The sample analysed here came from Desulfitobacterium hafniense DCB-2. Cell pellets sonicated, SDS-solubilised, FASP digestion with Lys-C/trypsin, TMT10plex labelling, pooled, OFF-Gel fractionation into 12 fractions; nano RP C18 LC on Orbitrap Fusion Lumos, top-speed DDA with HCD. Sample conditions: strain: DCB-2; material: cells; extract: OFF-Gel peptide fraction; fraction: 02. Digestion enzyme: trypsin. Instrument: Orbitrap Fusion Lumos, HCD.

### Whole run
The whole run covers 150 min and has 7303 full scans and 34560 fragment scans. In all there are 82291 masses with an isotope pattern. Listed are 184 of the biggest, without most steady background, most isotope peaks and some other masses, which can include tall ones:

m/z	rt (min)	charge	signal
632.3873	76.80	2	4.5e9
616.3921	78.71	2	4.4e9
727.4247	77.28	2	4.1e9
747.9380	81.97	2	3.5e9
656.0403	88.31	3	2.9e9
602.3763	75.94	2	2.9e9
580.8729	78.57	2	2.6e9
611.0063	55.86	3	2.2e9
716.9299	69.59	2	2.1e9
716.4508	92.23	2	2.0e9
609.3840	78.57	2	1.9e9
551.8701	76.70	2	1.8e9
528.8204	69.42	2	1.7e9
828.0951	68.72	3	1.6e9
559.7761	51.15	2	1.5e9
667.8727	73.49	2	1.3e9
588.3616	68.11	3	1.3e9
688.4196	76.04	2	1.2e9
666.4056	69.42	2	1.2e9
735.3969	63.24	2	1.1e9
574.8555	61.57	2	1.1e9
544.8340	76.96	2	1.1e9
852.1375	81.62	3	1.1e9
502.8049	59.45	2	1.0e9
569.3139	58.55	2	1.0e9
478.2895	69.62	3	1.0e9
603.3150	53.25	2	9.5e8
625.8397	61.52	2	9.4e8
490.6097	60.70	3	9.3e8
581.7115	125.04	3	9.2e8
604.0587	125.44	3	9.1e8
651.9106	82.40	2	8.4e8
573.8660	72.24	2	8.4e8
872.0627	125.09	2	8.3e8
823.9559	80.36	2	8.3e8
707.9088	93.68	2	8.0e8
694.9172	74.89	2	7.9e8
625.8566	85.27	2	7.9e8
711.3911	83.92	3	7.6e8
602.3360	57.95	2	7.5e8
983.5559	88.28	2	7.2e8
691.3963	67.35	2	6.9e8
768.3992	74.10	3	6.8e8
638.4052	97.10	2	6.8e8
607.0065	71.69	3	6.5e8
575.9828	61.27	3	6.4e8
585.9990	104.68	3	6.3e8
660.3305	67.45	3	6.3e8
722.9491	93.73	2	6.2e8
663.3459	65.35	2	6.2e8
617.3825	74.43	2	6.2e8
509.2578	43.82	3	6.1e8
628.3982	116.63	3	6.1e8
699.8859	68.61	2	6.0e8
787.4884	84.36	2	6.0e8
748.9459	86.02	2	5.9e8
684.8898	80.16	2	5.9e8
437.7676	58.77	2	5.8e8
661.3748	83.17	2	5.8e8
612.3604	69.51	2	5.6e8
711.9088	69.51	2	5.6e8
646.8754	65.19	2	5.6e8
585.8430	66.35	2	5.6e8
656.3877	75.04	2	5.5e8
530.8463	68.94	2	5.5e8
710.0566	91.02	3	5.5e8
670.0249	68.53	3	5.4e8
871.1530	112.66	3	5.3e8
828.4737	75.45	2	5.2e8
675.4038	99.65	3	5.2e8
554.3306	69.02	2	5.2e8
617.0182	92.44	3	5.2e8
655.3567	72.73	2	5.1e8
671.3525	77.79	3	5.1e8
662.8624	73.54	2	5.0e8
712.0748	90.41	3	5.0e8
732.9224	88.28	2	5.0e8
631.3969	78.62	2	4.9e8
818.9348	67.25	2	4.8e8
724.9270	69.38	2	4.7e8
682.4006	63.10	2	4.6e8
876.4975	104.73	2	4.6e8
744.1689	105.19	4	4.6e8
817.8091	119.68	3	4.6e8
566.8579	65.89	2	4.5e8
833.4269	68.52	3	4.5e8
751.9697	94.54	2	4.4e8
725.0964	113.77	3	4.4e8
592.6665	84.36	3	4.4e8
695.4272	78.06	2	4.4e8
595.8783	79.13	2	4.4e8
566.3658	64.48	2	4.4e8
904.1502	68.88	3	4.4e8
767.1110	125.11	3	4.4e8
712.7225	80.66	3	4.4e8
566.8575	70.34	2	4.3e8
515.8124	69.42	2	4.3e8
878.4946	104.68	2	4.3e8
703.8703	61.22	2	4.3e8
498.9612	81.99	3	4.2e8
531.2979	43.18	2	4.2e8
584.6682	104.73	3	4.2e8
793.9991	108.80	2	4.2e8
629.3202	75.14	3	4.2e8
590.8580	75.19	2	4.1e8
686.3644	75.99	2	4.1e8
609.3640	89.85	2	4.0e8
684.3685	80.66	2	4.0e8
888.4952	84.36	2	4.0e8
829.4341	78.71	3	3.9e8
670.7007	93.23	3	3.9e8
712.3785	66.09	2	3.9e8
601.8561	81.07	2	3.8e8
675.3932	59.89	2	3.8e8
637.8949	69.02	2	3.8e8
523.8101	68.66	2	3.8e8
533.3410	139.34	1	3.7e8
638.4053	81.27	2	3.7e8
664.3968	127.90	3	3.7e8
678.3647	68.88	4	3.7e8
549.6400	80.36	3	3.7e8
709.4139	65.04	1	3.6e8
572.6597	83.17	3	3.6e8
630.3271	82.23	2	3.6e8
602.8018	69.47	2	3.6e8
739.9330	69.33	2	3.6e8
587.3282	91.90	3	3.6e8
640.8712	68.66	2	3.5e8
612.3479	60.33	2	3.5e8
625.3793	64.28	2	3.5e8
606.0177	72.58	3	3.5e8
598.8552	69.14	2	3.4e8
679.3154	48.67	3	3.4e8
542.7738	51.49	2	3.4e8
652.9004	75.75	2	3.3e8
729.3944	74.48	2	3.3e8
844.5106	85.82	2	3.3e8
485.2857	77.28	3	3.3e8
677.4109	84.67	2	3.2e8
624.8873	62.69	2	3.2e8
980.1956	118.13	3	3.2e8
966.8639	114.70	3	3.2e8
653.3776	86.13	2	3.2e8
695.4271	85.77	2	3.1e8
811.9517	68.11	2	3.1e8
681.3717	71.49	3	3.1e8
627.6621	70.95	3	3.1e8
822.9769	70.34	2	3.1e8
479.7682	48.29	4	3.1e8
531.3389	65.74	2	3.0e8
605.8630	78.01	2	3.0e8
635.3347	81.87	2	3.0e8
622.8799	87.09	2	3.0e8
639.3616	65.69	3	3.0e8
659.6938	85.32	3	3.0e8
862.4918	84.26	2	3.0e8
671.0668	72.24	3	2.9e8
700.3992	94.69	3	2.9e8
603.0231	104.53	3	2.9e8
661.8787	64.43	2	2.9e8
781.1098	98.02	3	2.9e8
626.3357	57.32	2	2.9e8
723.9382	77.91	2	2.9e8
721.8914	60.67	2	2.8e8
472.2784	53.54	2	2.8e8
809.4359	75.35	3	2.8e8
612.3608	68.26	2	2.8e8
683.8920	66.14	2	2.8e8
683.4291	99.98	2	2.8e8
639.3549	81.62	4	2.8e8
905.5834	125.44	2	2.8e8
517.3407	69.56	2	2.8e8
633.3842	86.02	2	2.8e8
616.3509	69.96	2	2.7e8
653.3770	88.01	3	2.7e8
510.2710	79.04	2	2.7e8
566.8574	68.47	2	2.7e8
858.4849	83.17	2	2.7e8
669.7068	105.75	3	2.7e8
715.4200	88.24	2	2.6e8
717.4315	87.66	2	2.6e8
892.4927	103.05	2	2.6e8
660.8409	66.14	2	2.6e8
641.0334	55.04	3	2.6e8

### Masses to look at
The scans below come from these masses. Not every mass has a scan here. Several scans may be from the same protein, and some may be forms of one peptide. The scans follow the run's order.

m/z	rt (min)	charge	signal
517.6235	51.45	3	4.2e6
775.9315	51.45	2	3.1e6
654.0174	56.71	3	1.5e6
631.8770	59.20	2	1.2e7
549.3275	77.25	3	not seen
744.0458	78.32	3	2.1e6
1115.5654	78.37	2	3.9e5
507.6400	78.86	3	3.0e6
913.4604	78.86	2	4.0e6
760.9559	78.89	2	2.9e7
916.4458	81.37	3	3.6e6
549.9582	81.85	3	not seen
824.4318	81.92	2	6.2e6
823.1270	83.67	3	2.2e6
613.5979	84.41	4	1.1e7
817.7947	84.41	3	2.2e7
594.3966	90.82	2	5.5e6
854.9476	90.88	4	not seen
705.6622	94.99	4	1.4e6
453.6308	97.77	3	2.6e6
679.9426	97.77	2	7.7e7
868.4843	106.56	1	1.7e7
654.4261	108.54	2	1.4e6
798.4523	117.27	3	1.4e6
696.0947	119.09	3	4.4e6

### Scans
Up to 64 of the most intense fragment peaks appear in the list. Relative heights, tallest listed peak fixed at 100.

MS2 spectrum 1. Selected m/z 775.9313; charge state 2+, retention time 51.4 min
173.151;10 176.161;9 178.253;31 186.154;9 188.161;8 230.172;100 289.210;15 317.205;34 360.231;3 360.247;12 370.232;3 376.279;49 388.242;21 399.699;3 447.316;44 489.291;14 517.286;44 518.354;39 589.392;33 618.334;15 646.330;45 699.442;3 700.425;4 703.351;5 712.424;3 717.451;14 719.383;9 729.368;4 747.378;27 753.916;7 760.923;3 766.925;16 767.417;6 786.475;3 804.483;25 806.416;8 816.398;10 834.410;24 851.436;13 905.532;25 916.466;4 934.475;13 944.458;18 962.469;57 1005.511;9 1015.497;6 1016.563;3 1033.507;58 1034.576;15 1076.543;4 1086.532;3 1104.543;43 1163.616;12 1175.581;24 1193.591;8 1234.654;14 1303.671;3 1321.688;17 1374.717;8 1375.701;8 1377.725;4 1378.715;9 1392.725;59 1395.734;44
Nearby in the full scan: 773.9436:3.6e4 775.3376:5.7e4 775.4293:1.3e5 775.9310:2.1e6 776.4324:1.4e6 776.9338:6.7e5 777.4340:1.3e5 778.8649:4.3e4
Best candidate: [TMT6plex]-SAEETSQAAAK[TMT6plex]
Estimated probability: 99%
Matched peaks: cleaved tag at 230.172; a_1 at 289.210; b_1 at 317.205; a_2 at 360.247; b_2-H2O at 370.232; y_1 at 376.279; b_2 at 388.242; y_2 at 447.316; a_3 at 489.291; b_3 at 517.286; y_3 at 518.354; y_4 at 589.392; a_4 at 618.334; b_4 at 646.330; y_5-NH3 at 700.425; y_5 at 717.451; a_5 at 719.383; b_5-H2O at 729.368; b_5 at 747.378; parent-H2O^2 at 766.925; parent-NH3^2 at 767.417; y_6-H2O at 786.475; y_6 at 804.483; a_6 at 806.416; b_6-H2O at 816.398; b_6 at 834.410; y_7 at 905.532; a_7 at 934.475; b_7-H2O at 944.458; b_7 at 962.469; a_8 at 1005.511; b_8-H2O at 1015.497; y_8-H2O at 1016.563; b_8 at 1033.507; y_8 at 1034.576; a_9 at 1076.543; b_9-H2O at 1086.532; b_9 at 1104.543; y_9 at 1163.616; b_10 at 1175.581; y_10 at 1234.654

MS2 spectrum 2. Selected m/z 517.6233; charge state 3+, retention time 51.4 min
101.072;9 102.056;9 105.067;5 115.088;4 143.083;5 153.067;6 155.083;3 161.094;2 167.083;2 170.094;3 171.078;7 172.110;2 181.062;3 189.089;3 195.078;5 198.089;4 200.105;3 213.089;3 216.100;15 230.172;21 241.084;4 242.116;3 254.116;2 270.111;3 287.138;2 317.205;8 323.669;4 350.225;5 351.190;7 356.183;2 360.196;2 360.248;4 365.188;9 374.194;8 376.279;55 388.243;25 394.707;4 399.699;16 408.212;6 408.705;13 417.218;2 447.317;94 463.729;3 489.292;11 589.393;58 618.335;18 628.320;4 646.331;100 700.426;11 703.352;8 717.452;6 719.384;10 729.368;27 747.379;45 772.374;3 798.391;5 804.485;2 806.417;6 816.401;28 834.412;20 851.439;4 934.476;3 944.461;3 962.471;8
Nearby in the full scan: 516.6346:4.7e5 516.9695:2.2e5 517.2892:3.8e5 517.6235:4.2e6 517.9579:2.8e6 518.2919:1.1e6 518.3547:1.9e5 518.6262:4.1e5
The same neutral mass as scan 1, at another charge and at about the same time. The peaks in common include scan 1's b_5, b_6, b_7, y_1, y_2, y_4, y_5 and y_6.
Best candidate: [TMT6plex]-SAEETSQAAAK[TMT6plex]
Estimated probability: 99%
Matched peaks: imm(Q) at 101.072; imm(E) at 102.056; int. AA-CO at 115.088; int. AA at 143.083; int. TS-CO at 161.094; int. TS-H2O at 171.078; int. QA-CO at 172.110; int. TS at 189.089; int. SQ-H2O at 198.089; int. QA at 200.105; int. SQ at 216.100; cleaved tag at 230.172; int. SQA at 287.138; b_1 at 317.205; a_2 at 360.248; y_1 at 376.279; b_2 at 388.243; y_2 at 447.317; a_3 at 489.292; y_4 at 589.393; a_4 at 618.335; b_4-H2O at 628.320; b_4 at 646.331; y_5-NH3 at 700.426; y_5 at 717.452; a_5 at 719.384; b_5-H2O at 729.368; b_5 at 747.379; y_6 at 804.485; a_6 at 806.417; b_6-H2O at 816.401; b_6 at 834.412; a_7 at 934.476; b_7-H2O at 944.461; b_7 at 962.471

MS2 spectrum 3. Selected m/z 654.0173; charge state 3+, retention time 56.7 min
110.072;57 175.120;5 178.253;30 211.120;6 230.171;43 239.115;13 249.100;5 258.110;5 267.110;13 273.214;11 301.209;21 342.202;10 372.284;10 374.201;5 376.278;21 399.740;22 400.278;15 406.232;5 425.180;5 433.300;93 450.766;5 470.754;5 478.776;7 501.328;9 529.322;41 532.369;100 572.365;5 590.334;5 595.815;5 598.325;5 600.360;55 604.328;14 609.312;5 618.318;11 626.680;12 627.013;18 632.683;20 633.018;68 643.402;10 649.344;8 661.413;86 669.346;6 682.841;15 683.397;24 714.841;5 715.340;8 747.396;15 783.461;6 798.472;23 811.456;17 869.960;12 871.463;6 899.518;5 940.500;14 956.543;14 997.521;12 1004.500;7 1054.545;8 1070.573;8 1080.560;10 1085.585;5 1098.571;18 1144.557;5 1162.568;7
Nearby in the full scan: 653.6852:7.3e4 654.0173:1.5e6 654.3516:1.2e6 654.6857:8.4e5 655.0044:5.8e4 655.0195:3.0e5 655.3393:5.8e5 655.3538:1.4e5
Best candidate: [TMT6plex]-AVEAM[Oxidation]QEGTHEVGK[TMT6plex]
Estimated probability: 99%
Matched peaks: imm(H) at 110.072; int. TH-CO at 211.120; cleaved tag at 230.171; int. TH at 239.115; int. HE-H2O at 249.100; int. QE at 258.110; int. HE at 267.110; a_1 at 273.214; b_1 at 301.209; a_2 at 372.284; y_1 at 376.278; y_5^2 at 399.740; b_2 at 400.278; int. EGTH at 425.180; y_2 at 433.300; y_7^2 at 478.776; a_3 at 501.328; b_3 at 529.322; y_3 at 532.369; a_4 at 572.365; y_9-H2O^2 at 598.325; b_4 at 600.360; parent-CH4SO^3 at 632.683; y_4-H2O at 643.402; y_4 at 661.413; b_5-CH4SO at 683.397; b_11^2 at 714.841; b_11^2 M+1 at 715.340; b_5 at 747.396; y_5 at 798.472; b_6-CH4SO at 811.456; y_6 at 899.518; b_7-CH4SO at 940.500; y_7 at 956.543; b_8-CH4SO at 997.521; b_7 at 1004.500; y_8 at 1085.585; b_9-CH4SO at 1098.571; b_9-H2O at 1144.557; b_9 at 1162.568

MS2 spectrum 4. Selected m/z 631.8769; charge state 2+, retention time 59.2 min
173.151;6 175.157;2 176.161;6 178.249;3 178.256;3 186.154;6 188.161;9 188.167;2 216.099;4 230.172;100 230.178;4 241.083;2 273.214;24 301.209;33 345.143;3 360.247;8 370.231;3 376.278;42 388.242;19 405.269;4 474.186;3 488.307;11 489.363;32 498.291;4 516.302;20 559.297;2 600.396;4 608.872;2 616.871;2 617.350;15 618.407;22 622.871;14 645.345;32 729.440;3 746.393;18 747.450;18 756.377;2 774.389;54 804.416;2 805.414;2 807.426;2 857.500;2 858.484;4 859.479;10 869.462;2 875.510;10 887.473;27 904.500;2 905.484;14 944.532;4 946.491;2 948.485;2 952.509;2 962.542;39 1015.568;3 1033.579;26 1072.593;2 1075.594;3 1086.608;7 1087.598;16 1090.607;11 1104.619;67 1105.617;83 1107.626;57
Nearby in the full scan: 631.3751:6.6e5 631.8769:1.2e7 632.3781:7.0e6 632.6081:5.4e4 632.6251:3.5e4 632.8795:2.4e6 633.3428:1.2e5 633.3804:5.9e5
Best candidate: [TMT6plex]-ASQEELK[TMT6plex]
Estimated probability: 99%
Matched peaks: int. SQ at 216.099; cleaved tag at 230.172; a_1 at 273.214; b_1 at 301.209; int. SQE at 345.143; a_2 at 360.247; b_2-H2O at 370.231; y_1 at 376.278; b_2 at 388.242; int. SQEE at 474.186; a_3 at 488.307; y_2 at 489.363; b_3-H2O at 498.291; b_3 at 516.302; y_3-H2O at 600.396; a_4 at 617.350; y_3 at 618.407; parent-H2O^2 at 622.871; b_4 at 645.345; y_4-H2O at 729.440; a_5 at 746.393; y_4 at 747.450; b_5-H2O at 756.377; b_5 at 774.389; y_5-H2O at 857.500; y_5-NH3 at 858.484; a_6 at 859.479; b_6-H2O at 869.462; y_5 at 875.510; b_6 at 887.473; y_6-H2O at 944.532; y_6 at 962.542

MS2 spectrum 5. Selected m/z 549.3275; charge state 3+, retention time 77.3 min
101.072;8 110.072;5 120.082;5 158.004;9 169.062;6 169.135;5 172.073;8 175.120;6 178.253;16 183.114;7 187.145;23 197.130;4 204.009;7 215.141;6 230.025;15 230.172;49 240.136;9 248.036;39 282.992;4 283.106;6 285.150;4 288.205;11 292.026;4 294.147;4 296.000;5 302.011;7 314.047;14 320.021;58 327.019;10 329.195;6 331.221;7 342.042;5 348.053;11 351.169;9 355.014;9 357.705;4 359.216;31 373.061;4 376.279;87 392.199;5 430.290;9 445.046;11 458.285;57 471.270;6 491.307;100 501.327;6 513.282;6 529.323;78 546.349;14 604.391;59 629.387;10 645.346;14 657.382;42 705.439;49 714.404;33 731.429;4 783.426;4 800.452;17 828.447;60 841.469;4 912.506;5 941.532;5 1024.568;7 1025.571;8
Best candidate: [TMT6plex]-EVAQGNLTIDK[TMT6plex]
Estimated probability: 99%
Matched peaks: imm(Q) at 101.072; int. GN at 172.073; int. LT-CO at 187.145; int. LT-H2O at 197.130; int. LT at 215.141; cleaved tag at 230.172; a_1 at 331.221; b_1 at 359.216; y_1 at 376.279; a_2 at 430.290; b_2 at 458.285; y_2 at 491.307; a_3 at 501.327; b_3 at 529.323; y_3 at 604.391; a_4 at 629.387; b_4 at 657.382; y_4 at 705.439; b_5 at 714.404; a_6 at 800.452; b_6 at 828.447; b_7 at 941.532; b_8-H2O at 1024.568; b_8-H2O M+1 at 1025.571

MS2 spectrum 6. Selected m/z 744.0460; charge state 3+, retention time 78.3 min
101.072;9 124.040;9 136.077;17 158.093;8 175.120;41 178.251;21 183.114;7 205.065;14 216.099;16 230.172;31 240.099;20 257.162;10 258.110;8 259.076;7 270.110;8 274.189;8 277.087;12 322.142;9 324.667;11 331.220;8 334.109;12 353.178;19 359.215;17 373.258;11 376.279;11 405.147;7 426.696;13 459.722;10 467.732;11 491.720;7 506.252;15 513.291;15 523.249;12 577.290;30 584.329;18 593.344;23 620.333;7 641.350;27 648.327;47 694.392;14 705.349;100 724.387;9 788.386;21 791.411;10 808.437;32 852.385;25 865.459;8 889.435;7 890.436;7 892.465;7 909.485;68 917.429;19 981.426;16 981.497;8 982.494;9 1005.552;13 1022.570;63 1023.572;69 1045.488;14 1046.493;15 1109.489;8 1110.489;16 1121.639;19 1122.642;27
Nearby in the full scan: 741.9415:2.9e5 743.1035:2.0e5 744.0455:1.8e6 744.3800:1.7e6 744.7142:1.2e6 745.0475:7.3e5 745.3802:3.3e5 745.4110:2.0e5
Best candidate: [TMT6plex]-EM[Oxidation]AAGM[Oxidation]EQVLTNTGYVVR
Estimated probability: 99%
Matched peaks: imm(Q) at 101.072; imm(Y) at 136.077; y_1-NH3 at 158.093; y_1 at 175.120; int. GM[Oxidation] at 205.065; int. TN at 216.099; cleaved tag at 230.172; int. EQ-H2O at 240.099; y_2-NH3 at 257.162; int. EQ at 258.110; int. M[Oxidation]E-H2O at 259.076; y_2 at 274.189; int. M[Oxidation]E at 277.087; int. TGY at 322.142; a_1 at 331.220; int. GM[Oxidation]E at 334.109; b_1 at 359.215; y_3 at 373.258; int. M[Oxidation]EQ at 405.147; b_2 at 506.252; b_3-CH4SO at 513.291; b_3 at 577.290; b_4-CH4SO at 584.329; y_5 at 593.344; a_4 at 620.333; b_5-CH4SO at 641.350; b_4 at 648.327; y_6 at 694.392; b_5 at 705.349; b_6-CH4SO at 788.386; y_7-NH3 at 791.411; y_7 at 808.437; b_6 at 852.385; y_8-NH3 at 892.465; y_8 at 909.485; b_7-CH4SO at 917.429; b_7 at 981.426; y_9-NH3 at 1005.552; y_9 at 1022.570; y_9 M+1 at 1023.572; b_8-CH4SO at 1045.488; b_8-CH4SO M+1 at 1046.493; b_8 at 1109.489; y_10 at 1121.639

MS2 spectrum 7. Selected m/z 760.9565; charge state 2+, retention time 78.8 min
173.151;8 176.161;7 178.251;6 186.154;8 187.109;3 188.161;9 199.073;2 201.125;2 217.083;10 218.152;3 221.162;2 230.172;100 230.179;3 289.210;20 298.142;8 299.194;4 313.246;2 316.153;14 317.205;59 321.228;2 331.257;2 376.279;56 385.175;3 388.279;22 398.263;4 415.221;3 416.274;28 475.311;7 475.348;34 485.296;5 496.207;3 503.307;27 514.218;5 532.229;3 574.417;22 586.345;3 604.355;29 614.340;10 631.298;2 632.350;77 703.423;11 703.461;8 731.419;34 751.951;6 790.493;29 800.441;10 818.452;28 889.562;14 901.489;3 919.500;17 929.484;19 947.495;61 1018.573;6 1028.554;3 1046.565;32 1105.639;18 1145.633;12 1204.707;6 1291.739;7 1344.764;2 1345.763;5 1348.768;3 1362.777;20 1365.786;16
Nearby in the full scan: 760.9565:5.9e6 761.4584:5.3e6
Best candidate: [TMT6plex]-SVSEVSEVVK[TMT6plex]
Estimated probability: 99%
Matched peaks: int. VS at 187.109; int. SE-H2O at 199.073; int. SE at 217.083; cleaved tag at 230.172; a_1 at 289.210; int. VSE-H2O at 298.142; int. VSE at 316.153; b_1 at 317.205; y_1 at 376.279; a_2 at 388.279; b_2-H2O at 398.263; int. VSEV at 415.221; b_2 at 416.274; a_3 at 475.311; y_2 at 475.348; b_3-H2O at 485.296; b_3 at 503.307; y_3 at 574.417; a_4 at 604.355; b_4-H2O at 614.340; b_4 at 632.350; a_5 at 703.423; y_4 at 703.461; b_5 at 731.419; parent-H2O^2 at 751.951; y_5 at 790.493; b_6-H2O at 800.441; b_6 at 818.452; y_6 at 889.562; a_7 at 919.500; b_7-H2O at 929.484; b_7 at 947.495; a_8 at 1018.573; b_8-H2O at 1028.554; b_8 at 1046.565; y_8 at 1105.639; b_9 at 1145.633; y_9 at 1204.707

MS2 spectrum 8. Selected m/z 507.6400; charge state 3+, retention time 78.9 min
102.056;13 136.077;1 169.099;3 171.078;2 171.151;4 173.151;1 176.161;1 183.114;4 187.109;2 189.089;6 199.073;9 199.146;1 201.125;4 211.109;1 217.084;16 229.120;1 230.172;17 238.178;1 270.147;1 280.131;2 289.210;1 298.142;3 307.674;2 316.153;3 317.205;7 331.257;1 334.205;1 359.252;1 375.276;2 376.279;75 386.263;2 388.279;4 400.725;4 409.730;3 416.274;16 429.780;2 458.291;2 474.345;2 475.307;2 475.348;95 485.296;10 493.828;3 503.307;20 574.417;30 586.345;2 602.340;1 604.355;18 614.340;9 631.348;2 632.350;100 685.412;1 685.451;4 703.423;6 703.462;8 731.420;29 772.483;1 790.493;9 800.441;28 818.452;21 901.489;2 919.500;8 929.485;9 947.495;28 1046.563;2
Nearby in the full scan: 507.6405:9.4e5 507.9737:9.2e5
Same neutral mass as scan 7, in a different charge state and at about the same time. Recurring here: scan 7's b_6, b_7, b_8, y_1, y_2, y_3, y_4 and y_5.
Best candidate: [TMT6plex]-SVSEVSEVVK[TMT6plex]
Estimated probability: 99%
Matched peaks: imm(E) at 102.056; int. VS-H2O at 169.099; int. VV-CO at 171.151; int. VS at 187.109; int. SE-CO at 189.089; int. SE-H2O at 199.073; int. VV at 199.146; int. EV-CO at 201.125; int. EV-H2O at 211.109; int. SE at 217.084; int. EV at 229.120; cleaved tag at 230.172; y_2^2 at 238.178; a_1 at 289.210; int. VSE-H2O at 298.142; int. VSE at 316.153; b_1 at 317.205; y_1-NH3 at 359.252; y_1 at 376.279; a_2 at 388.279; b_2 at 416.274; a_3 at 475.307; y_2 at 475.348; b_3-H2O at 485.296; b_3 at 503.307; y_3 at 574.417; a_4 at 604.355; b_4-H2O at 614.340; b_4 at 632.350; y_4-H2O at 685.451; a_5 at 703.423; y_4 at 703.462; b_5 at 731.420; y_5-H2O at 772.483; y_5 at 790.493; b_6-H2O at 800.441; b_6 at 818.452; a_7 at 919.500; b_7-H2O at 929.485; b_7 at 947.495; b_8 at 1046.563

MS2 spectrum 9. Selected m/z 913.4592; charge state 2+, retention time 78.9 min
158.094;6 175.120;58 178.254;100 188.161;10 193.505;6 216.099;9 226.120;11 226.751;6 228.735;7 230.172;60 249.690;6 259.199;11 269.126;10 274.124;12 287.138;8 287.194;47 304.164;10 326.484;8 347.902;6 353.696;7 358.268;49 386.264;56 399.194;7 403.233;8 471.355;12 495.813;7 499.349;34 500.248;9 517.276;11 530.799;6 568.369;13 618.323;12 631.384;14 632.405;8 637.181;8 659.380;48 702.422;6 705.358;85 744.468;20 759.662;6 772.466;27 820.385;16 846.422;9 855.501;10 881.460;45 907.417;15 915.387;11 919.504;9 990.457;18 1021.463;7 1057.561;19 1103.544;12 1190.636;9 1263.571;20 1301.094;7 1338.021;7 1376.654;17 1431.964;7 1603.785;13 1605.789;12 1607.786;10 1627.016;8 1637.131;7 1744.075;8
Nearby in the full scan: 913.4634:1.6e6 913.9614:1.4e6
Best candidate: [TMT6plex]-GVLC[Carbamidomethyl]LM[Oxidation]SDSTNVER
Estimated probability: 99%
Matched peaks: y_1-NH3 at 158.094; y_1 at 175.120; int. TN at 216.099; cleaved tag at 230.172; a_1 at 259.199; int. LC[Carbamidomethyl] at 274.124; y_2-NH3 at 287.138; b_1 at 287.194; y_2 at 304.164; a_2 at 358.268; b_2 at 386.264; y_3 at 403.233; a_3 at 471.355; b_3 at 499.349; y_4-NH3 at 500.248; y_4 at 517.276; y_5 at 618.323; a_4 at 631.384; b_4 at 659.380; y_6 at 705.358; a_5 at 744.468; b_5 at 772.466; y_7 at 820.385; b_6-CH4SO at 855.501; parent-CH4SO^2 at 881.460; y_8 at 907.417; b_6 at 919.504; y_9-CH4SO at 990.457; b_8-CH4SO at 1057.561; b_8-H2O at 1103.544; y_11-CH4SO at 1263.571; y_12-CH4SO at 1376.654

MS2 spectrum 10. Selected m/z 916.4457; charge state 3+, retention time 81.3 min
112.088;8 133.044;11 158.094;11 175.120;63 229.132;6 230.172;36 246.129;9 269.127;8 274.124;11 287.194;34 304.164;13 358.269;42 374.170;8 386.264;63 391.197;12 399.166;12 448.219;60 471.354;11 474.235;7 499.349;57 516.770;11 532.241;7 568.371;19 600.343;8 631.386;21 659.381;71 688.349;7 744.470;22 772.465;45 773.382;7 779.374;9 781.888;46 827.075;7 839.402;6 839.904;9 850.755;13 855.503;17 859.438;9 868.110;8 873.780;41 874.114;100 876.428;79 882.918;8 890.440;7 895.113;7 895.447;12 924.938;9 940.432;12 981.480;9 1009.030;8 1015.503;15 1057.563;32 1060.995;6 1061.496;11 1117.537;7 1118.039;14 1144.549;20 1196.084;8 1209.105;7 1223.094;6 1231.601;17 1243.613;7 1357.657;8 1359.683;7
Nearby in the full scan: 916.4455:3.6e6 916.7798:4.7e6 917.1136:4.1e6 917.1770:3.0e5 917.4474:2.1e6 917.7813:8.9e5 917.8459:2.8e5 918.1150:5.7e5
Compared with scan 9, this peptide measures about 921.41 Da heavier. Recurring here: scan 9's b_1, b_2, b_3, b_4, b_5, y_1 and y_2.
Best candidate: [TMT6plex]-GVLC[Carbamidomethyl]LM[Oxidation]SDSTNVERPGFTM[Oxidation]SER
Estimated probability: 90%
Matched peaks: imm(R-NH3) at 112.088; imm(C(cam)) at 133.044; y_1-NH3 at 158.094; y_1 at 175.120; cleaved tag at 230.172; b_1 at 287.194; y_2 at 304.164; a_2 at 358.269; y_3-NH3 at 374.170; b_2 at 386.264; y_3 at 391.197; a_3 at 471.354; y_4-CH4SO at 474.235; b_3 at 499.349; a_4 at 631.386; b_4 at 659.381; a_5 at 744.470; b_5 at 772.465; y_7-CH4SO at 779.374; b_6-CH4SO at 855.503; y_8-CH4SO at 876.428; parent-CH4SO^3 at 895.113; b_14-H2O^2 at 895.447; y_8 at 940.432; b_8-CH4SO at 1057.563; b_11-CH4SO at 1359.683

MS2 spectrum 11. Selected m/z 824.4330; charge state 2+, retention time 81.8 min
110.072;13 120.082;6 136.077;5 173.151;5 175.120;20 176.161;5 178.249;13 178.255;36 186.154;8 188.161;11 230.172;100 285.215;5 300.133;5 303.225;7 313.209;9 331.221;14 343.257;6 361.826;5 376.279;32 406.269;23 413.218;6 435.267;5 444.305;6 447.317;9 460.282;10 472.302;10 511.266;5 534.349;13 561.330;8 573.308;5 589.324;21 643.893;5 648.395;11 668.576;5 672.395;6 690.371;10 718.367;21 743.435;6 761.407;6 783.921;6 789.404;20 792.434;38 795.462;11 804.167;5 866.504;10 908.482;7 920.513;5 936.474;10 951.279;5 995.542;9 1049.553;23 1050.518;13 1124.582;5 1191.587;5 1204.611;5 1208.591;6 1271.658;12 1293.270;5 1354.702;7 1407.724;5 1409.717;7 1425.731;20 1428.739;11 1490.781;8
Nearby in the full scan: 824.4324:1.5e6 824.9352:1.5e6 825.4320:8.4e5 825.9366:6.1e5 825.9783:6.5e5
Best candidate: [TMT6plex]-M[Oxidation]FEEAFNSAK[TMT6plex]
Estimated probability: 99%
Matched peaks: imm(F) at 120.082; cleaved tag at 230.172; y_1 at 376.279; y_2 at 447.317; b_2-CH4SO at 460.282; y_3 at 534.349; b_3-CH4SO at 589.324; y_4 at 648.395; b_4-CH4SO at 718.367; b_5-CH4SO at 789.404; parent-CH4SO^2 at 792.434; y_5 at 795.462; y_6 at 866.504; b_6-CH4SO at 936.474; y_7 at 995.542; b_7-CH4SO at 1050.518; y_8 at 1124.582; b_9-CH4SO at 1208.591; y_9 at 1271.658

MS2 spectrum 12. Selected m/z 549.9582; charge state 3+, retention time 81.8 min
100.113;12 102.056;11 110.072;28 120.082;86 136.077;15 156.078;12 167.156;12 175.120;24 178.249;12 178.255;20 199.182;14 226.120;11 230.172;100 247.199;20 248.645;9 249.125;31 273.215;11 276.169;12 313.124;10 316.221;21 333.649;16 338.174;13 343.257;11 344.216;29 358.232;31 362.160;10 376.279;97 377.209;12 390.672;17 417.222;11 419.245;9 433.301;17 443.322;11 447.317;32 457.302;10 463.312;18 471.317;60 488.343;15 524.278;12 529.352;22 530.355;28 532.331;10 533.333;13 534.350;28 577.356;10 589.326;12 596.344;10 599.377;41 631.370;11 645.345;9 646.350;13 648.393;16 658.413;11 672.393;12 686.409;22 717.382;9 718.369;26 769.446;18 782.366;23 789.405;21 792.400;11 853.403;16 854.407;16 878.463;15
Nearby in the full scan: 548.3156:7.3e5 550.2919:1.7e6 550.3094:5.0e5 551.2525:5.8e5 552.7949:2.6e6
The same neutral mass as scan 11, in a different charge state and at about the same time. The peaks in common include scan 11's y_1, y_2, y_3 and y_4.
Best candidate: [TMT6plex]-M[Oxidation]FEEAFNSAK[TMT6plex]
Estimated probability: 99%
Matched peaks: imm(E) at 102.056; imm(F) at 120.082; cleaved tag at 230.172; y_1 at 376.279; b_1 at 377.209; y_2 at 447.317; b_2 at 524.278; y_3 at 534.350; b_3-CH4SO at 589.326; y_4-NH3 at 631.370; y_4 at 648.393; b_4-CH4SO at 718.369; b_4 at 782.366; b_5-CH4SO at 789.405; b_5 at 853.403; b_5 M+1 at 854.407

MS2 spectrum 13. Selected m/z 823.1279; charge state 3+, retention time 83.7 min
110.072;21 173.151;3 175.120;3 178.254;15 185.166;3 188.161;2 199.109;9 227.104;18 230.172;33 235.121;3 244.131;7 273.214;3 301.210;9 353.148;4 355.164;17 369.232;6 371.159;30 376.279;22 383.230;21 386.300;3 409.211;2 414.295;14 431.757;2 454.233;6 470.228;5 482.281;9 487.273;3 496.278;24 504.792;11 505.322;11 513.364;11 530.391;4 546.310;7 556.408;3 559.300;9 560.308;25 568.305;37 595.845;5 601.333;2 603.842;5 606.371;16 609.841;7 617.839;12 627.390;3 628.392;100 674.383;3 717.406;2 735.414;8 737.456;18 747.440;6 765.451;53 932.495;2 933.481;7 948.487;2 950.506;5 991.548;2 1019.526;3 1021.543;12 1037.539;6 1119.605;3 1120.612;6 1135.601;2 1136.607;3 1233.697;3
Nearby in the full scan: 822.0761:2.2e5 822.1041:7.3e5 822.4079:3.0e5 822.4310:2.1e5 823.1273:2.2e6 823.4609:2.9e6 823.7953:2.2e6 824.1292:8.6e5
Best candidate: unidentified

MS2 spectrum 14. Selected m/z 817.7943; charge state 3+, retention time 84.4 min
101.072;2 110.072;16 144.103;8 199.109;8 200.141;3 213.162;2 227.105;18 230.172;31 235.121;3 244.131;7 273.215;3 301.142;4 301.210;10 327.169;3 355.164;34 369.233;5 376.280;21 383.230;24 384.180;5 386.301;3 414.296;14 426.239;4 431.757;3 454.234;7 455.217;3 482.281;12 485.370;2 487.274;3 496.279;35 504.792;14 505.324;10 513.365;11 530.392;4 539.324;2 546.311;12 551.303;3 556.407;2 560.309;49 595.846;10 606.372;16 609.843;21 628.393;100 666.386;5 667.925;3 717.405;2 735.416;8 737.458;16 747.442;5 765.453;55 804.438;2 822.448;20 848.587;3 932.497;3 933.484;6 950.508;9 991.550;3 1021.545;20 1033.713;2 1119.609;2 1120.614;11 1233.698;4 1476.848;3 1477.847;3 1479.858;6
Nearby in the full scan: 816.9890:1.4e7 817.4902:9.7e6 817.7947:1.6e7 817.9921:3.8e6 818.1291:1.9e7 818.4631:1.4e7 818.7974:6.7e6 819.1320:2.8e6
Best candidate: [TMT6plex]-ALVDHPEQVLVAQSETEK[TMT6plex]
Estimated probability: 99%
Matched peaks: imm(Q) at 101.072; imm(H) at 110.072; int. PE-CO at 199.109; int. LV at 213.162; int. PE at 227.105; cleaved tag at 230.172; int. HP at 235.121; a_1 at 273.215; b_1 at 301.210; int. PEQ at 355.164; y_1 at 376.280; b_5^2 at 383.230; a_2 at 386.301; b_2 at 414.296; b_6^2 at 431.757; int. PEQV at 454.234; a_3 at 485.370; b_7-H2O^2 at 487.274; b_7^2 at 496.279; y_2 at 505.324; b_3 at 513.365; b_8-H2O^2 at 551.303; b_8^2 at 560.309; y_3 at 606.372; b_9^2 at 609.843; b_4 at 628.393; b_10^2 at 666.386; y_4-H2O at 717.405; y_4 at 735.416; a_5 at 737.458; b_5-H2O at 747.442; b_5 at 765.453; y_5-H2O at 804.438; y_5 at 822.448; y_6-H2O at 932.497; y_6-NH3 at 933.484; y_6 at 950.508; b_7 at 991.550; y_7 at 1021.545; b_8 at 1119.609; y_8 at 1120.614; y_9 at 1233.698

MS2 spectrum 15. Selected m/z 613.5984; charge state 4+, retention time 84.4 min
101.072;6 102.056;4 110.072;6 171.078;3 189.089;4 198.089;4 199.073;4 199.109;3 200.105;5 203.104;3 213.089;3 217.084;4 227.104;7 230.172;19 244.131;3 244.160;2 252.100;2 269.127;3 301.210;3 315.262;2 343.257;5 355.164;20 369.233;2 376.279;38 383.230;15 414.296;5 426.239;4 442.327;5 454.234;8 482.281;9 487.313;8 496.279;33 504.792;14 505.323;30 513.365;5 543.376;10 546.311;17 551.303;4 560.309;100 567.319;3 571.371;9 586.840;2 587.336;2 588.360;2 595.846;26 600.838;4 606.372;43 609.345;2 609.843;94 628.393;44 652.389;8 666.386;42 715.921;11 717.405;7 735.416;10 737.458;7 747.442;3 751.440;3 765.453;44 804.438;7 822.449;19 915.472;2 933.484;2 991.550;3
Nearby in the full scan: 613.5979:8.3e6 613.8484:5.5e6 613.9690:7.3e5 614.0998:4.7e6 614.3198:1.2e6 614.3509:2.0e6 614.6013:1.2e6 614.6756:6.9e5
Same neutral mass as scan 14, in a different charge state and at about the same time. Recurring here: that scan's b_8^2, b_9^2, b_10^2, y_1, y_2, y_3, y_4 and y_5.
Best candidate: [TMT6plex]-ALVDHPEQVLVAQSETEK[TMT6plex]
Estimated probability: 99%
Matched peaks: imm(Q) at 101.072; imm(E) at 102.056; imm(H) at 110.072; int. SE-CO at 189.089; int. SE-H2O at 199.073; int. PE-CO at 199.109; int. AQ at 200.105; int. SE at 217.084; int. PE at 227.104; cleaved tag at 230.172; y_2-H2O^2 at 244.160; b_1 at 301.210; int. PEQ at 355.164; y_1 at 376.279; b_5^2 at 383.230; b_2 at 414.296; int. PEQV at 454.234; y_2-H2O at 487.313; b_7^2 at 496.279; y_2 at 505.323; b_3 at 513.365; b_8-H2O^2 at 551.303; b_8^2 at 560.309; int. PEQVL at 567.319; y_3-H2O at 588.360; b_9-H2O^2 at 600.838; y_3 at 606.372; parent-NH3^4 at 609.345; b_9^2 at 609.843; b_4 at 628.393; b_10^2 at 666.386; b_11^2 at 715.921; y_4-H2O at 717.405; y_4 at 735.416; a_5 at 737.458; b_5-H2O at 747.442; b_12^2 at 751.440; b_5 at 765.453; y_5-H2O at 804.438; y_5 at 822.449; y_6-NH3 at 933.484; b_7 at 991.550

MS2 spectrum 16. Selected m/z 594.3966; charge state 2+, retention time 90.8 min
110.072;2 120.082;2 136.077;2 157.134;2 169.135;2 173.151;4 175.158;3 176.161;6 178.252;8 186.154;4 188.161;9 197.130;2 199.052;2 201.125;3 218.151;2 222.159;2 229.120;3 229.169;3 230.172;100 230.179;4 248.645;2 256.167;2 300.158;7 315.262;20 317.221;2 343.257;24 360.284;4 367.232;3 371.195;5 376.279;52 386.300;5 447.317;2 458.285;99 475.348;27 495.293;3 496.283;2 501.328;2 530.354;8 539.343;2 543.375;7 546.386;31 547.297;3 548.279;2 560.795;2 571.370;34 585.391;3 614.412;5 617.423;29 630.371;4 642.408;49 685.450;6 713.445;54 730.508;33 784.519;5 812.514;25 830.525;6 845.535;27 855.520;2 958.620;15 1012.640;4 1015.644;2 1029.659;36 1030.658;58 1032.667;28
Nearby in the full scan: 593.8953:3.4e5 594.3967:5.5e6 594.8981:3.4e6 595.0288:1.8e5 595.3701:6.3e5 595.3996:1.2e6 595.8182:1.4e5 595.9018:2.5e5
Best candidate: [TMT6plex]-LDLAAVK[TMT6plex]
Estimated probability: 99%
Matched peaks: int. DL-CO at 201.125; int. DL at 229.120; cleaved tag at 230.172; int. LAA at 256.167; int. DLA at 300.158; a_1 at 315.262; b_1 at 343.257; int. DLAA at 371.195; y_1 at 376.279; b_2 at 458.285; y_2 at 475.348; a_3 at 543.375; y_3 at 546.386; b_3 at 571.370; parent-H2O^2 at 585.391; a_4 at 614.412; y_4 at 617.423; b_4 at 642.408; a_5 at 685.450; b_5 at 713.445; y_5 at 730.508; a_6 at 784.519; b_6 at 812.514; y_6 at 845.535

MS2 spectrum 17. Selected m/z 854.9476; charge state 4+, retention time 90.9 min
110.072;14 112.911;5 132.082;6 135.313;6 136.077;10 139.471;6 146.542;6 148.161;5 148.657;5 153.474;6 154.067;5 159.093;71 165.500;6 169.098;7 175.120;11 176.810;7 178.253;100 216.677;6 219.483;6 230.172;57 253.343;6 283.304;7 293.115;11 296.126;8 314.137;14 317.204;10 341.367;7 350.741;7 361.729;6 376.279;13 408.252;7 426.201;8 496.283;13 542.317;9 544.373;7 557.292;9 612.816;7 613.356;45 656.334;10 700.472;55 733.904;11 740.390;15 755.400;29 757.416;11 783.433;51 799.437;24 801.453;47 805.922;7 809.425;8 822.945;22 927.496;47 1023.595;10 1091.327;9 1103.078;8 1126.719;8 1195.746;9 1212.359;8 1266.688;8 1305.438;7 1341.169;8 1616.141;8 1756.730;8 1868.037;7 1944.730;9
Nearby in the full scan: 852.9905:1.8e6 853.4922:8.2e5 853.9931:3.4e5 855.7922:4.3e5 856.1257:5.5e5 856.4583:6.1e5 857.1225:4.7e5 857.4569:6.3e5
Best candidate: [TMT6plex]-SPAGAWQWVPTDPAAADTVQDAHDPAK[TMT6plex]R
Estimated probability: 90%
Matched peaks: imm(H) at 110.072; imm(W) at 159.093; y_1 at 175.120; cleaved tag at 230.172; int. PTD-H2O at 296.126; int. PTD at 314.137; b_1 at 317.204; y_4^2 at 350.741; y_5^2 at 408.252; int. PAAAD at 426.201; b_4 at 542.317; b_5 at 613.356; y_4 at 700.472; y_11^2 at 733.904; b_6 at 799.437; b_7 at 927.496; y_7 at 1023.595; y_9 at 1266.688

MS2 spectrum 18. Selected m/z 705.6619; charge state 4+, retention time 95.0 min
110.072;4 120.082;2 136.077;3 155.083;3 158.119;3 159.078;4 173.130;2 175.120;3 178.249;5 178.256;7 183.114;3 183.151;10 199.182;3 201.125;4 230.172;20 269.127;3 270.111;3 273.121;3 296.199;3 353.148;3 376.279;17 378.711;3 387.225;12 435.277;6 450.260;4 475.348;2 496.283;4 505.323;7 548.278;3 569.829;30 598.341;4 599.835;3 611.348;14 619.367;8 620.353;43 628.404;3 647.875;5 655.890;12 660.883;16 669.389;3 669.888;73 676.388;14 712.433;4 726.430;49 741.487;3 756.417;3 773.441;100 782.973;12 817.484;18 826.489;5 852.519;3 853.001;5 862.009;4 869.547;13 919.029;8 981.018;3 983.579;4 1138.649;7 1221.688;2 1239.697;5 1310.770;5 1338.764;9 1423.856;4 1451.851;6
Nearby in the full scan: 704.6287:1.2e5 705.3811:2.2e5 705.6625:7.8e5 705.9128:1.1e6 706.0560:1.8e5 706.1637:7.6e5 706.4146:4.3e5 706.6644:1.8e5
Best candidate: [TMT6plex]-RIEIQPGDTVIISANPIPGNEK[TMT6plex]
Estimated probability: 99%
Matched peaks: int. PG at 155.083; int. SA at 159.078; int. TV-CO at 173.130; int. TV-H2O at 183.114; int. TV at 201.125; cleaved tag at 230.172; int. PGN at 269.127; int. PGD at 270.111; int. SAN at 273.121; y_1 at 376.279; y_5-NH3^2 at 378.711; y_5^2 at 387.225; b_5^2 at 435.277; y_2 at 505.323; b_8^2 at 569.829; b_9-H2O^2 at 611.348; y_3 at 619.367; b_9^2 at 620.353; b_3 at 628.404; b_10-H2O^2 at 660.883; b_10^2 at 669.888; y_4 at 676.388; b_11^2 at 726.430; b_4 at 741.487; y_5-NH3 at 756.417; y_5 at 773.441; b_12^2 at 782.973; b_13-H2O^2 at 817.484; b_13^2 at 826.489; b_5-NH3 at 852.519; b_14-H2O^2 at 853.001; b_14^2 at 862.009; b_5 at 869.547; b_15^2 at 919.029; y_7 at 983.579; b_8 at 1138.649; b_9-H2O at 1221.688; b_9 at 1239.697; a_10 at 1310.770; b_10 at 1338.764; a_11 at 1423.856; b_11 at 1451.851

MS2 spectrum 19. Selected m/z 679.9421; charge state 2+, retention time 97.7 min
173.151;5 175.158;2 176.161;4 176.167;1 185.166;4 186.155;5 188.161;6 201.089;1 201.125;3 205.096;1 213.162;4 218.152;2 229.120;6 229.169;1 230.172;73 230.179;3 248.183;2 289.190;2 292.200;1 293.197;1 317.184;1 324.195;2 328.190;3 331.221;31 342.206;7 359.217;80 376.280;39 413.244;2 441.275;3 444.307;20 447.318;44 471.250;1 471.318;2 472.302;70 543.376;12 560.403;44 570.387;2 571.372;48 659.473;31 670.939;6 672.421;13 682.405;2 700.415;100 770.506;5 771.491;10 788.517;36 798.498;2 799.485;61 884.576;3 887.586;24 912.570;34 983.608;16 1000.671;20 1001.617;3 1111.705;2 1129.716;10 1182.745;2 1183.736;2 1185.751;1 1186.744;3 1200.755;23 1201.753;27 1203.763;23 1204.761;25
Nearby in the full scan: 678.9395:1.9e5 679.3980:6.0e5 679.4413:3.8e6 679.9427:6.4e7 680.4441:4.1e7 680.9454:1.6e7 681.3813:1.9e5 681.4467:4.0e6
Best candidate: [TMT6plex]-ELVEVLAK[TMT6plex]
Estimated probability: 99%
Matched peaks: int. LV-CO at 185.166; int. VE-CO at 201.125; int. LV at 213.162; int. VE at 229.120; cleaved tag at 230.172; int. LVE-H2O at 324.195; int. VEV at 328.190; a_1 at 331.221; int. LVE at 342.206; b_1 at 359.217; y_1 at 376.280; int. EVLA at 413.244; int. LVEV at 441.275; a_2 at 444.307; y_2 at 447.318; b_2 at 472.302; a_3 at 543.376; y_3 at 560.403; b_3 at 571.372; y_4 at 659.473; parent-H2O^2 at 670.939; a_4 at 672.421; b_4-H2O at 682.405; b_4 at 700.415; y_5-H2O at 770.506; y_5-NH3 at 771.491; y_5 at 788.517; b_5 at 799.485; a_6 at 884.576; y_6 at 887.586; b_6 at 912.570; b_7 at 983.608; y_7 at 1000.671

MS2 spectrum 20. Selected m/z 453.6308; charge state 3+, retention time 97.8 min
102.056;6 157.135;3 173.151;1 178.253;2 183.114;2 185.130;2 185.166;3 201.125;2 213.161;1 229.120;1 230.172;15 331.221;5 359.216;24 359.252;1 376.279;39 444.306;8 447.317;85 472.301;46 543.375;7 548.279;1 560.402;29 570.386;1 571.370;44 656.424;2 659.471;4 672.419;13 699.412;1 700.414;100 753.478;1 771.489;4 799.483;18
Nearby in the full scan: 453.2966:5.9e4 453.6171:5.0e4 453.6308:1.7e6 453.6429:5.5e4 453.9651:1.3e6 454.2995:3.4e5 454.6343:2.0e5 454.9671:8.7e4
The same neutral mass as scan 19, in a different charge state and at about the same time. Shared peaks include scan 19's b_2, b_3, b_4, b_5, y_1, y_2, y_3 and y_4.
Best candidate: [TMT6plex]-ELVEVLAK[TMT6plex]
Estimated probability: 99%
Matched peaks: imm(E) at 102.056; int. LA-CO at 157.135; int. LA at 185.130; int. LV-CO at 185.166; int. VE-CO at 201.125; int. LV at 213.161; int. VE at 229.120; cleaved tag at 230.172; a_1 at 331.221; b_1 at 359.216; y_1-NH3 at 359.252; y_1 at 376.279; a_2 at 444.306; y_2 at 447.317; b_2 at 472.301; a_3 at 543.375; y_3 at 560.402; b_3 at 571.370; y_4 at 659.471; a_4 at 672.419; b_4 at 700.414; y_5-NH3 at 771.489; b_5 at 799.483

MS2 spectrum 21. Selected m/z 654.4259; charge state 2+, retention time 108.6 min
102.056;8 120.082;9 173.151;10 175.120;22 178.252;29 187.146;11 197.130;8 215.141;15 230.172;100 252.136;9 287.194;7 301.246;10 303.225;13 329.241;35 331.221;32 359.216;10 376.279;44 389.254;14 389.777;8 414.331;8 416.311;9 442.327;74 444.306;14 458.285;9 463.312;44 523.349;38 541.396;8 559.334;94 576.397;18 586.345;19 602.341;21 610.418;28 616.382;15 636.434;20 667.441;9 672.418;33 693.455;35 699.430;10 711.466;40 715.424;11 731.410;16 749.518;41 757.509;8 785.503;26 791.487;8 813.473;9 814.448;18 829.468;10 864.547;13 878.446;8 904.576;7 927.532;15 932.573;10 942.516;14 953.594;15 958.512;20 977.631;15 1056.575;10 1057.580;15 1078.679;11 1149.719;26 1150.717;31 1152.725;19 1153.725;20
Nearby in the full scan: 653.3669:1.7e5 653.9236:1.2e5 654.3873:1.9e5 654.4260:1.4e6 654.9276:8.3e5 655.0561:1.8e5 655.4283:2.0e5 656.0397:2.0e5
Best candidate: [TMT6plex]-TIDLLFK[TMT6plex]
Estimated probability: 99%
Matched peaks: imm(F) at 120.082; cleaved tag at 230.172; a_1 at 303.225; b_1 at 331.221; y_1 at 376.279; a_2 at 416.311; b_2 at 444.306; y_2 at 523.349; b_3 at 559.334; y_3 at 636.434; b_4 at 672.418; y_4 at 749.518; a_5 at 757.509; b_5 at 785.503; y_5 at 864.547; a_6 at 904.576; b_6 at 932.573; y_6 at 977.631

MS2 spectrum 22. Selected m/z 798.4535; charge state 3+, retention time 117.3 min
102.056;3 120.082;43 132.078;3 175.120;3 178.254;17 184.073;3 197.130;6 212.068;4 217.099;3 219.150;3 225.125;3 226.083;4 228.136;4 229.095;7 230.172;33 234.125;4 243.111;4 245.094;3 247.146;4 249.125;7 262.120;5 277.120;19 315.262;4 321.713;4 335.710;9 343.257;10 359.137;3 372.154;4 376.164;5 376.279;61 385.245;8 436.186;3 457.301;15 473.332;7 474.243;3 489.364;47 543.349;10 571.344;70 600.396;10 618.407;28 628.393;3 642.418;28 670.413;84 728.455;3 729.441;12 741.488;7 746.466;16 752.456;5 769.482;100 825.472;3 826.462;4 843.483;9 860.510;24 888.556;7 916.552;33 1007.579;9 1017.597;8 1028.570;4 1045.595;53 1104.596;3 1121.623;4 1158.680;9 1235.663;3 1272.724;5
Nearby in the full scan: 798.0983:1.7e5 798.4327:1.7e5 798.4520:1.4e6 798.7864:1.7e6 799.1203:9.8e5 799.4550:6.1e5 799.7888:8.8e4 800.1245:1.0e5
Best candidate: [TMT6plex]-LNNVVFELNNFNQEIK[TMT6plex]
Estimated probability: 99%
Matched peaks: imm(E) at 102.056; imm(F) at 120.082; int. VF-CO at 219.150; int. LN at 228.136; int. NN at 229.095; cleaved tag at 230.172; int. NF-CO at 234.125; int. NQ at 243.111; int. VF at 247.146; int. FE-CO at 249.125; int. NF at 262.120; int. FE at 277.120; a_1 at 315.262; b_1 at 343.257; int. NQE at 372.154; int. NNF at 376.164; y_1 at 376.279; b_2 at 457.301; y_2 at 489.364; a_3 at 543.349; b_3 at 571.344; y_3-H2O at 600.396; y_3 at 618.407; a_4 at 642.418; b_4 at 670.413; y_4-H2O at 728.455; y_4-NH3 at 729.441; a_5 at 741.488; y_4 at 746.466; b_5-NH3 at 752.456; b_5 at 769.482; y_5-NH3 at 843.483; y_5 at 860.510; a_6 at 888.556; b_6 at 916.552; y_6 at 1007.579; a_7 at 1017.597; b_7-NH3 at 1028.570; b_7 at 1045.595; y_7-NH3 at 1104.596; y_7 at 1121.623; b_8 at 1158.680; y_8 at 1235.663; b_9 at 1272.724

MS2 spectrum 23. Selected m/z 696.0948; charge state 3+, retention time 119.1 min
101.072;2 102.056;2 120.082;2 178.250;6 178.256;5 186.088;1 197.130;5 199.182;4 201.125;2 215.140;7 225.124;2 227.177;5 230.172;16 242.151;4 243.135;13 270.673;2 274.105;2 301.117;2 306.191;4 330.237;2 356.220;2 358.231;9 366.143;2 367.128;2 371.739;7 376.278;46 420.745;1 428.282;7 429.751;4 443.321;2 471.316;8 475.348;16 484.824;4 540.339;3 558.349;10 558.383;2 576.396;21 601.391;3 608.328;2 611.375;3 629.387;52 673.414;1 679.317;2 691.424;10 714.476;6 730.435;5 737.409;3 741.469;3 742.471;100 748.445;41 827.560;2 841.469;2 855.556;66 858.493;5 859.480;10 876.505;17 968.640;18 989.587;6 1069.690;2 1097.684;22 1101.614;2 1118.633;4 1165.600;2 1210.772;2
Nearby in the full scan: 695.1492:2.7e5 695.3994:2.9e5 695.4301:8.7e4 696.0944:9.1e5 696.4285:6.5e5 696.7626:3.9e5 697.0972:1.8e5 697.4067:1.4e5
Best candidate: [TMT6plex]-QISALILEIQGDTVK[TMT6plex]
Estimated probability: 99%
Matched peaks: imm(Q) at 101.072; imm(E) at 102.056; int. QG at 186.088; int. LI-CO at 199.182; int. IS at 201.125; int. LE-CO at 215.140; int. LE-H2O at 225.124; int. LI at 227.177; cleaved tag at 230.172; int. IQ at 242.151; int. LE at 243.135; int. GDT at 274.105; int. QGD at 301.117; a_1 at 330.237; int. ILE at 356.220; b_1 at 358.231; y_1 at 376.278; y_6-H2O^2 at 429.751; a_2 at 443.321; b_2 at 471.316; y_2 at 475.348; b_3-H2O at 540.339; b_3 at 558.349; y_3-H2O at 558.383; y_3 at 576.396; a_4 at 601.391; b_4-H2O at 611.375; b_4 at 629.387; y_4-H2O at 673.414; y_4 at 691.424; a_5 at 714.476; y_5-H2O at 730.435; b_5 at 742.471; y_5 at 748.445; a_6 at 827.560; b_6 at 855.556; y_6-H2O at 858.493; y_6-NH3 at 859.480; y_6 at 876.505; b_7 at 968.640; y_7 at 989.587; a_8 at 1069.690; b_8 at 1097.684; y_8-NH3 at 1101.614; y_8 at 1118.633; b_9 at 1210.772

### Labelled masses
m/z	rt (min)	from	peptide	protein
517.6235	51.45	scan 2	[TMT6plex]-SAEETSQAAAK[TMT6plex]	Methyl-accepting chemotaxis sensory transducer with Cache sensor (B8FY42)
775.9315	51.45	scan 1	[TMT6plex]-SAEETSQAAAK[TMT6plex]	Methyl-accepting chemotaxis sensory transducer with Cache sensor (B8FY42)
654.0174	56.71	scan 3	[TMT6plex]-AVEAM[Oxidation]QEGTHEVGK[TMT6plex]	Methyl-accepting chemotaxis sensory transducer with Cache sensor (B8FY42)
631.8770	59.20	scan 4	[TMT6plex]-ASQEELK[TMT6plex]	rnj
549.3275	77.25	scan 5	[TMT6plex]-EVAQGNLTIDK[TMT6plex]	Methyl-accepting chemotaxis sensory transducer with Cache sensor (B8FY42)
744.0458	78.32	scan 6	[TMT6plex]-EM[Oxidation]AAGM[Oxidation]EQVLTNTGYVVR	Methyl-accepting chemotaxis sensory transducer with Cache sensor (B8FY42)
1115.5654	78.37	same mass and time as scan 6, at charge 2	[TMT6plex]-EM[Oxidation]AAGM[Oxidation]EQVLTNTGYVVR	Methyl-accepting chemotaxis sensory transducer with Cache sensor (B8FY42)
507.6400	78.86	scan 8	[TMT6plex]-SVSEVSEVVK[TMT6plex]	Methyl-accepting chemotaxis sensory transducer with Cache sensor (B8FY42)
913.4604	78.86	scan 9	[TMT6plex]-GVLC[Carbamidomethyl]LM[Oxidation]SDSTNVER	rnj
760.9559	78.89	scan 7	[TMT6plex]-SVSEVSEVVK[TMT6plex]	Methyl-accepting chemotaxis sensory transducer with Cache sensor (B8FY42)
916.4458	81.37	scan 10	[TMT6plex]-GVLC[Carbamidomethyl]LM[Oxidation]SDSTNVERPGFTM[Oxidation]SER	rnj
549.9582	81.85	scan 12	[TMT6plex]-M[Oxidation]FEEAFNSAK[TMT6plex]	rnj
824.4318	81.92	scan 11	[TMT6plex]-M[Oxidation]FEEAFNSAK[TMT6plex]	rnj
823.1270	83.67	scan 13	unassigned	-
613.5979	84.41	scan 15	[TMT6plex]-ALVDHPEQVLVAQSETEK[TMT6plex]	khpA
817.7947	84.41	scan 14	[TMT6plex]-ALVDHPEQVLVAQSETEK[TMT6plex]	khpA
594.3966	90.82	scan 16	[TMT6plex]-LDLAAVK[TMT6plex]	katG
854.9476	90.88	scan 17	[TMT6plex]-SPAGAWQWVPTDPAAADTVQDAHDPAK[TMT6plex]R	katG
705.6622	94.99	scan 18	[TMT6plex]-RIEIQPGDTVIISANPIPGNEK[TMT6plex]	rnj
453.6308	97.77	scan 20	[TMT6plex]-ELVEVLAK[TMT6plex]	khpA
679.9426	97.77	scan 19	[TMT6plex]-ELVEVLAK[TMT6plex]	khpA
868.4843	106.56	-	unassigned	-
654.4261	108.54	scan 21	[TMT6plex]-TIDLLFK[TMT6plex]	rnj
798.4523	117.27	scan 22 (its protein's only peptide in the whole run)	[TMT6plex]-LNNVVFELNNFNQEIK[TMT6plex]	Transcriptional regulator, GntR family (B8FYN0) (rests on one peptide)
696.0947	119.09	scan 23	[TMT6plex]-QISALILEIQGDTVK[TMT6plex]	Methyl-accepting chemotaxis sensory transducer with Cache sensor (B8FY42)

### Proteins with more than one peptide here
- Scans 1, 2, 3, 5, 6, 7, 8 and 23: 6 peptides of Methyl-accepting chemotaxis sensory transducer with Cache sensor (Dhaf_0078, B8FY42). These scans cover residues 245-255, 330-368 and 459-487 of its 588 residues.
- Scans 4, 9, 10, 11, 12, 18 and 21: 6 peptides of Ribonuclease J (rnj, B8FQY7). These scans cover residues 186-207, 212-221, 316-337, 342-348 and 367-373 of its 554 residues.
- Scans 14, 15, 19 and 20: 2 peptides of RNA-binding protein KhpA (khpA, B8FRL5). These scans cover residues 3-28 of its 76 residues.
- Scans 16 and 17: 2 peptides of Catalase-peroxidase (katG, Q24YU1). These scans cover residues 59-65 and 335-362 of its 730 residues.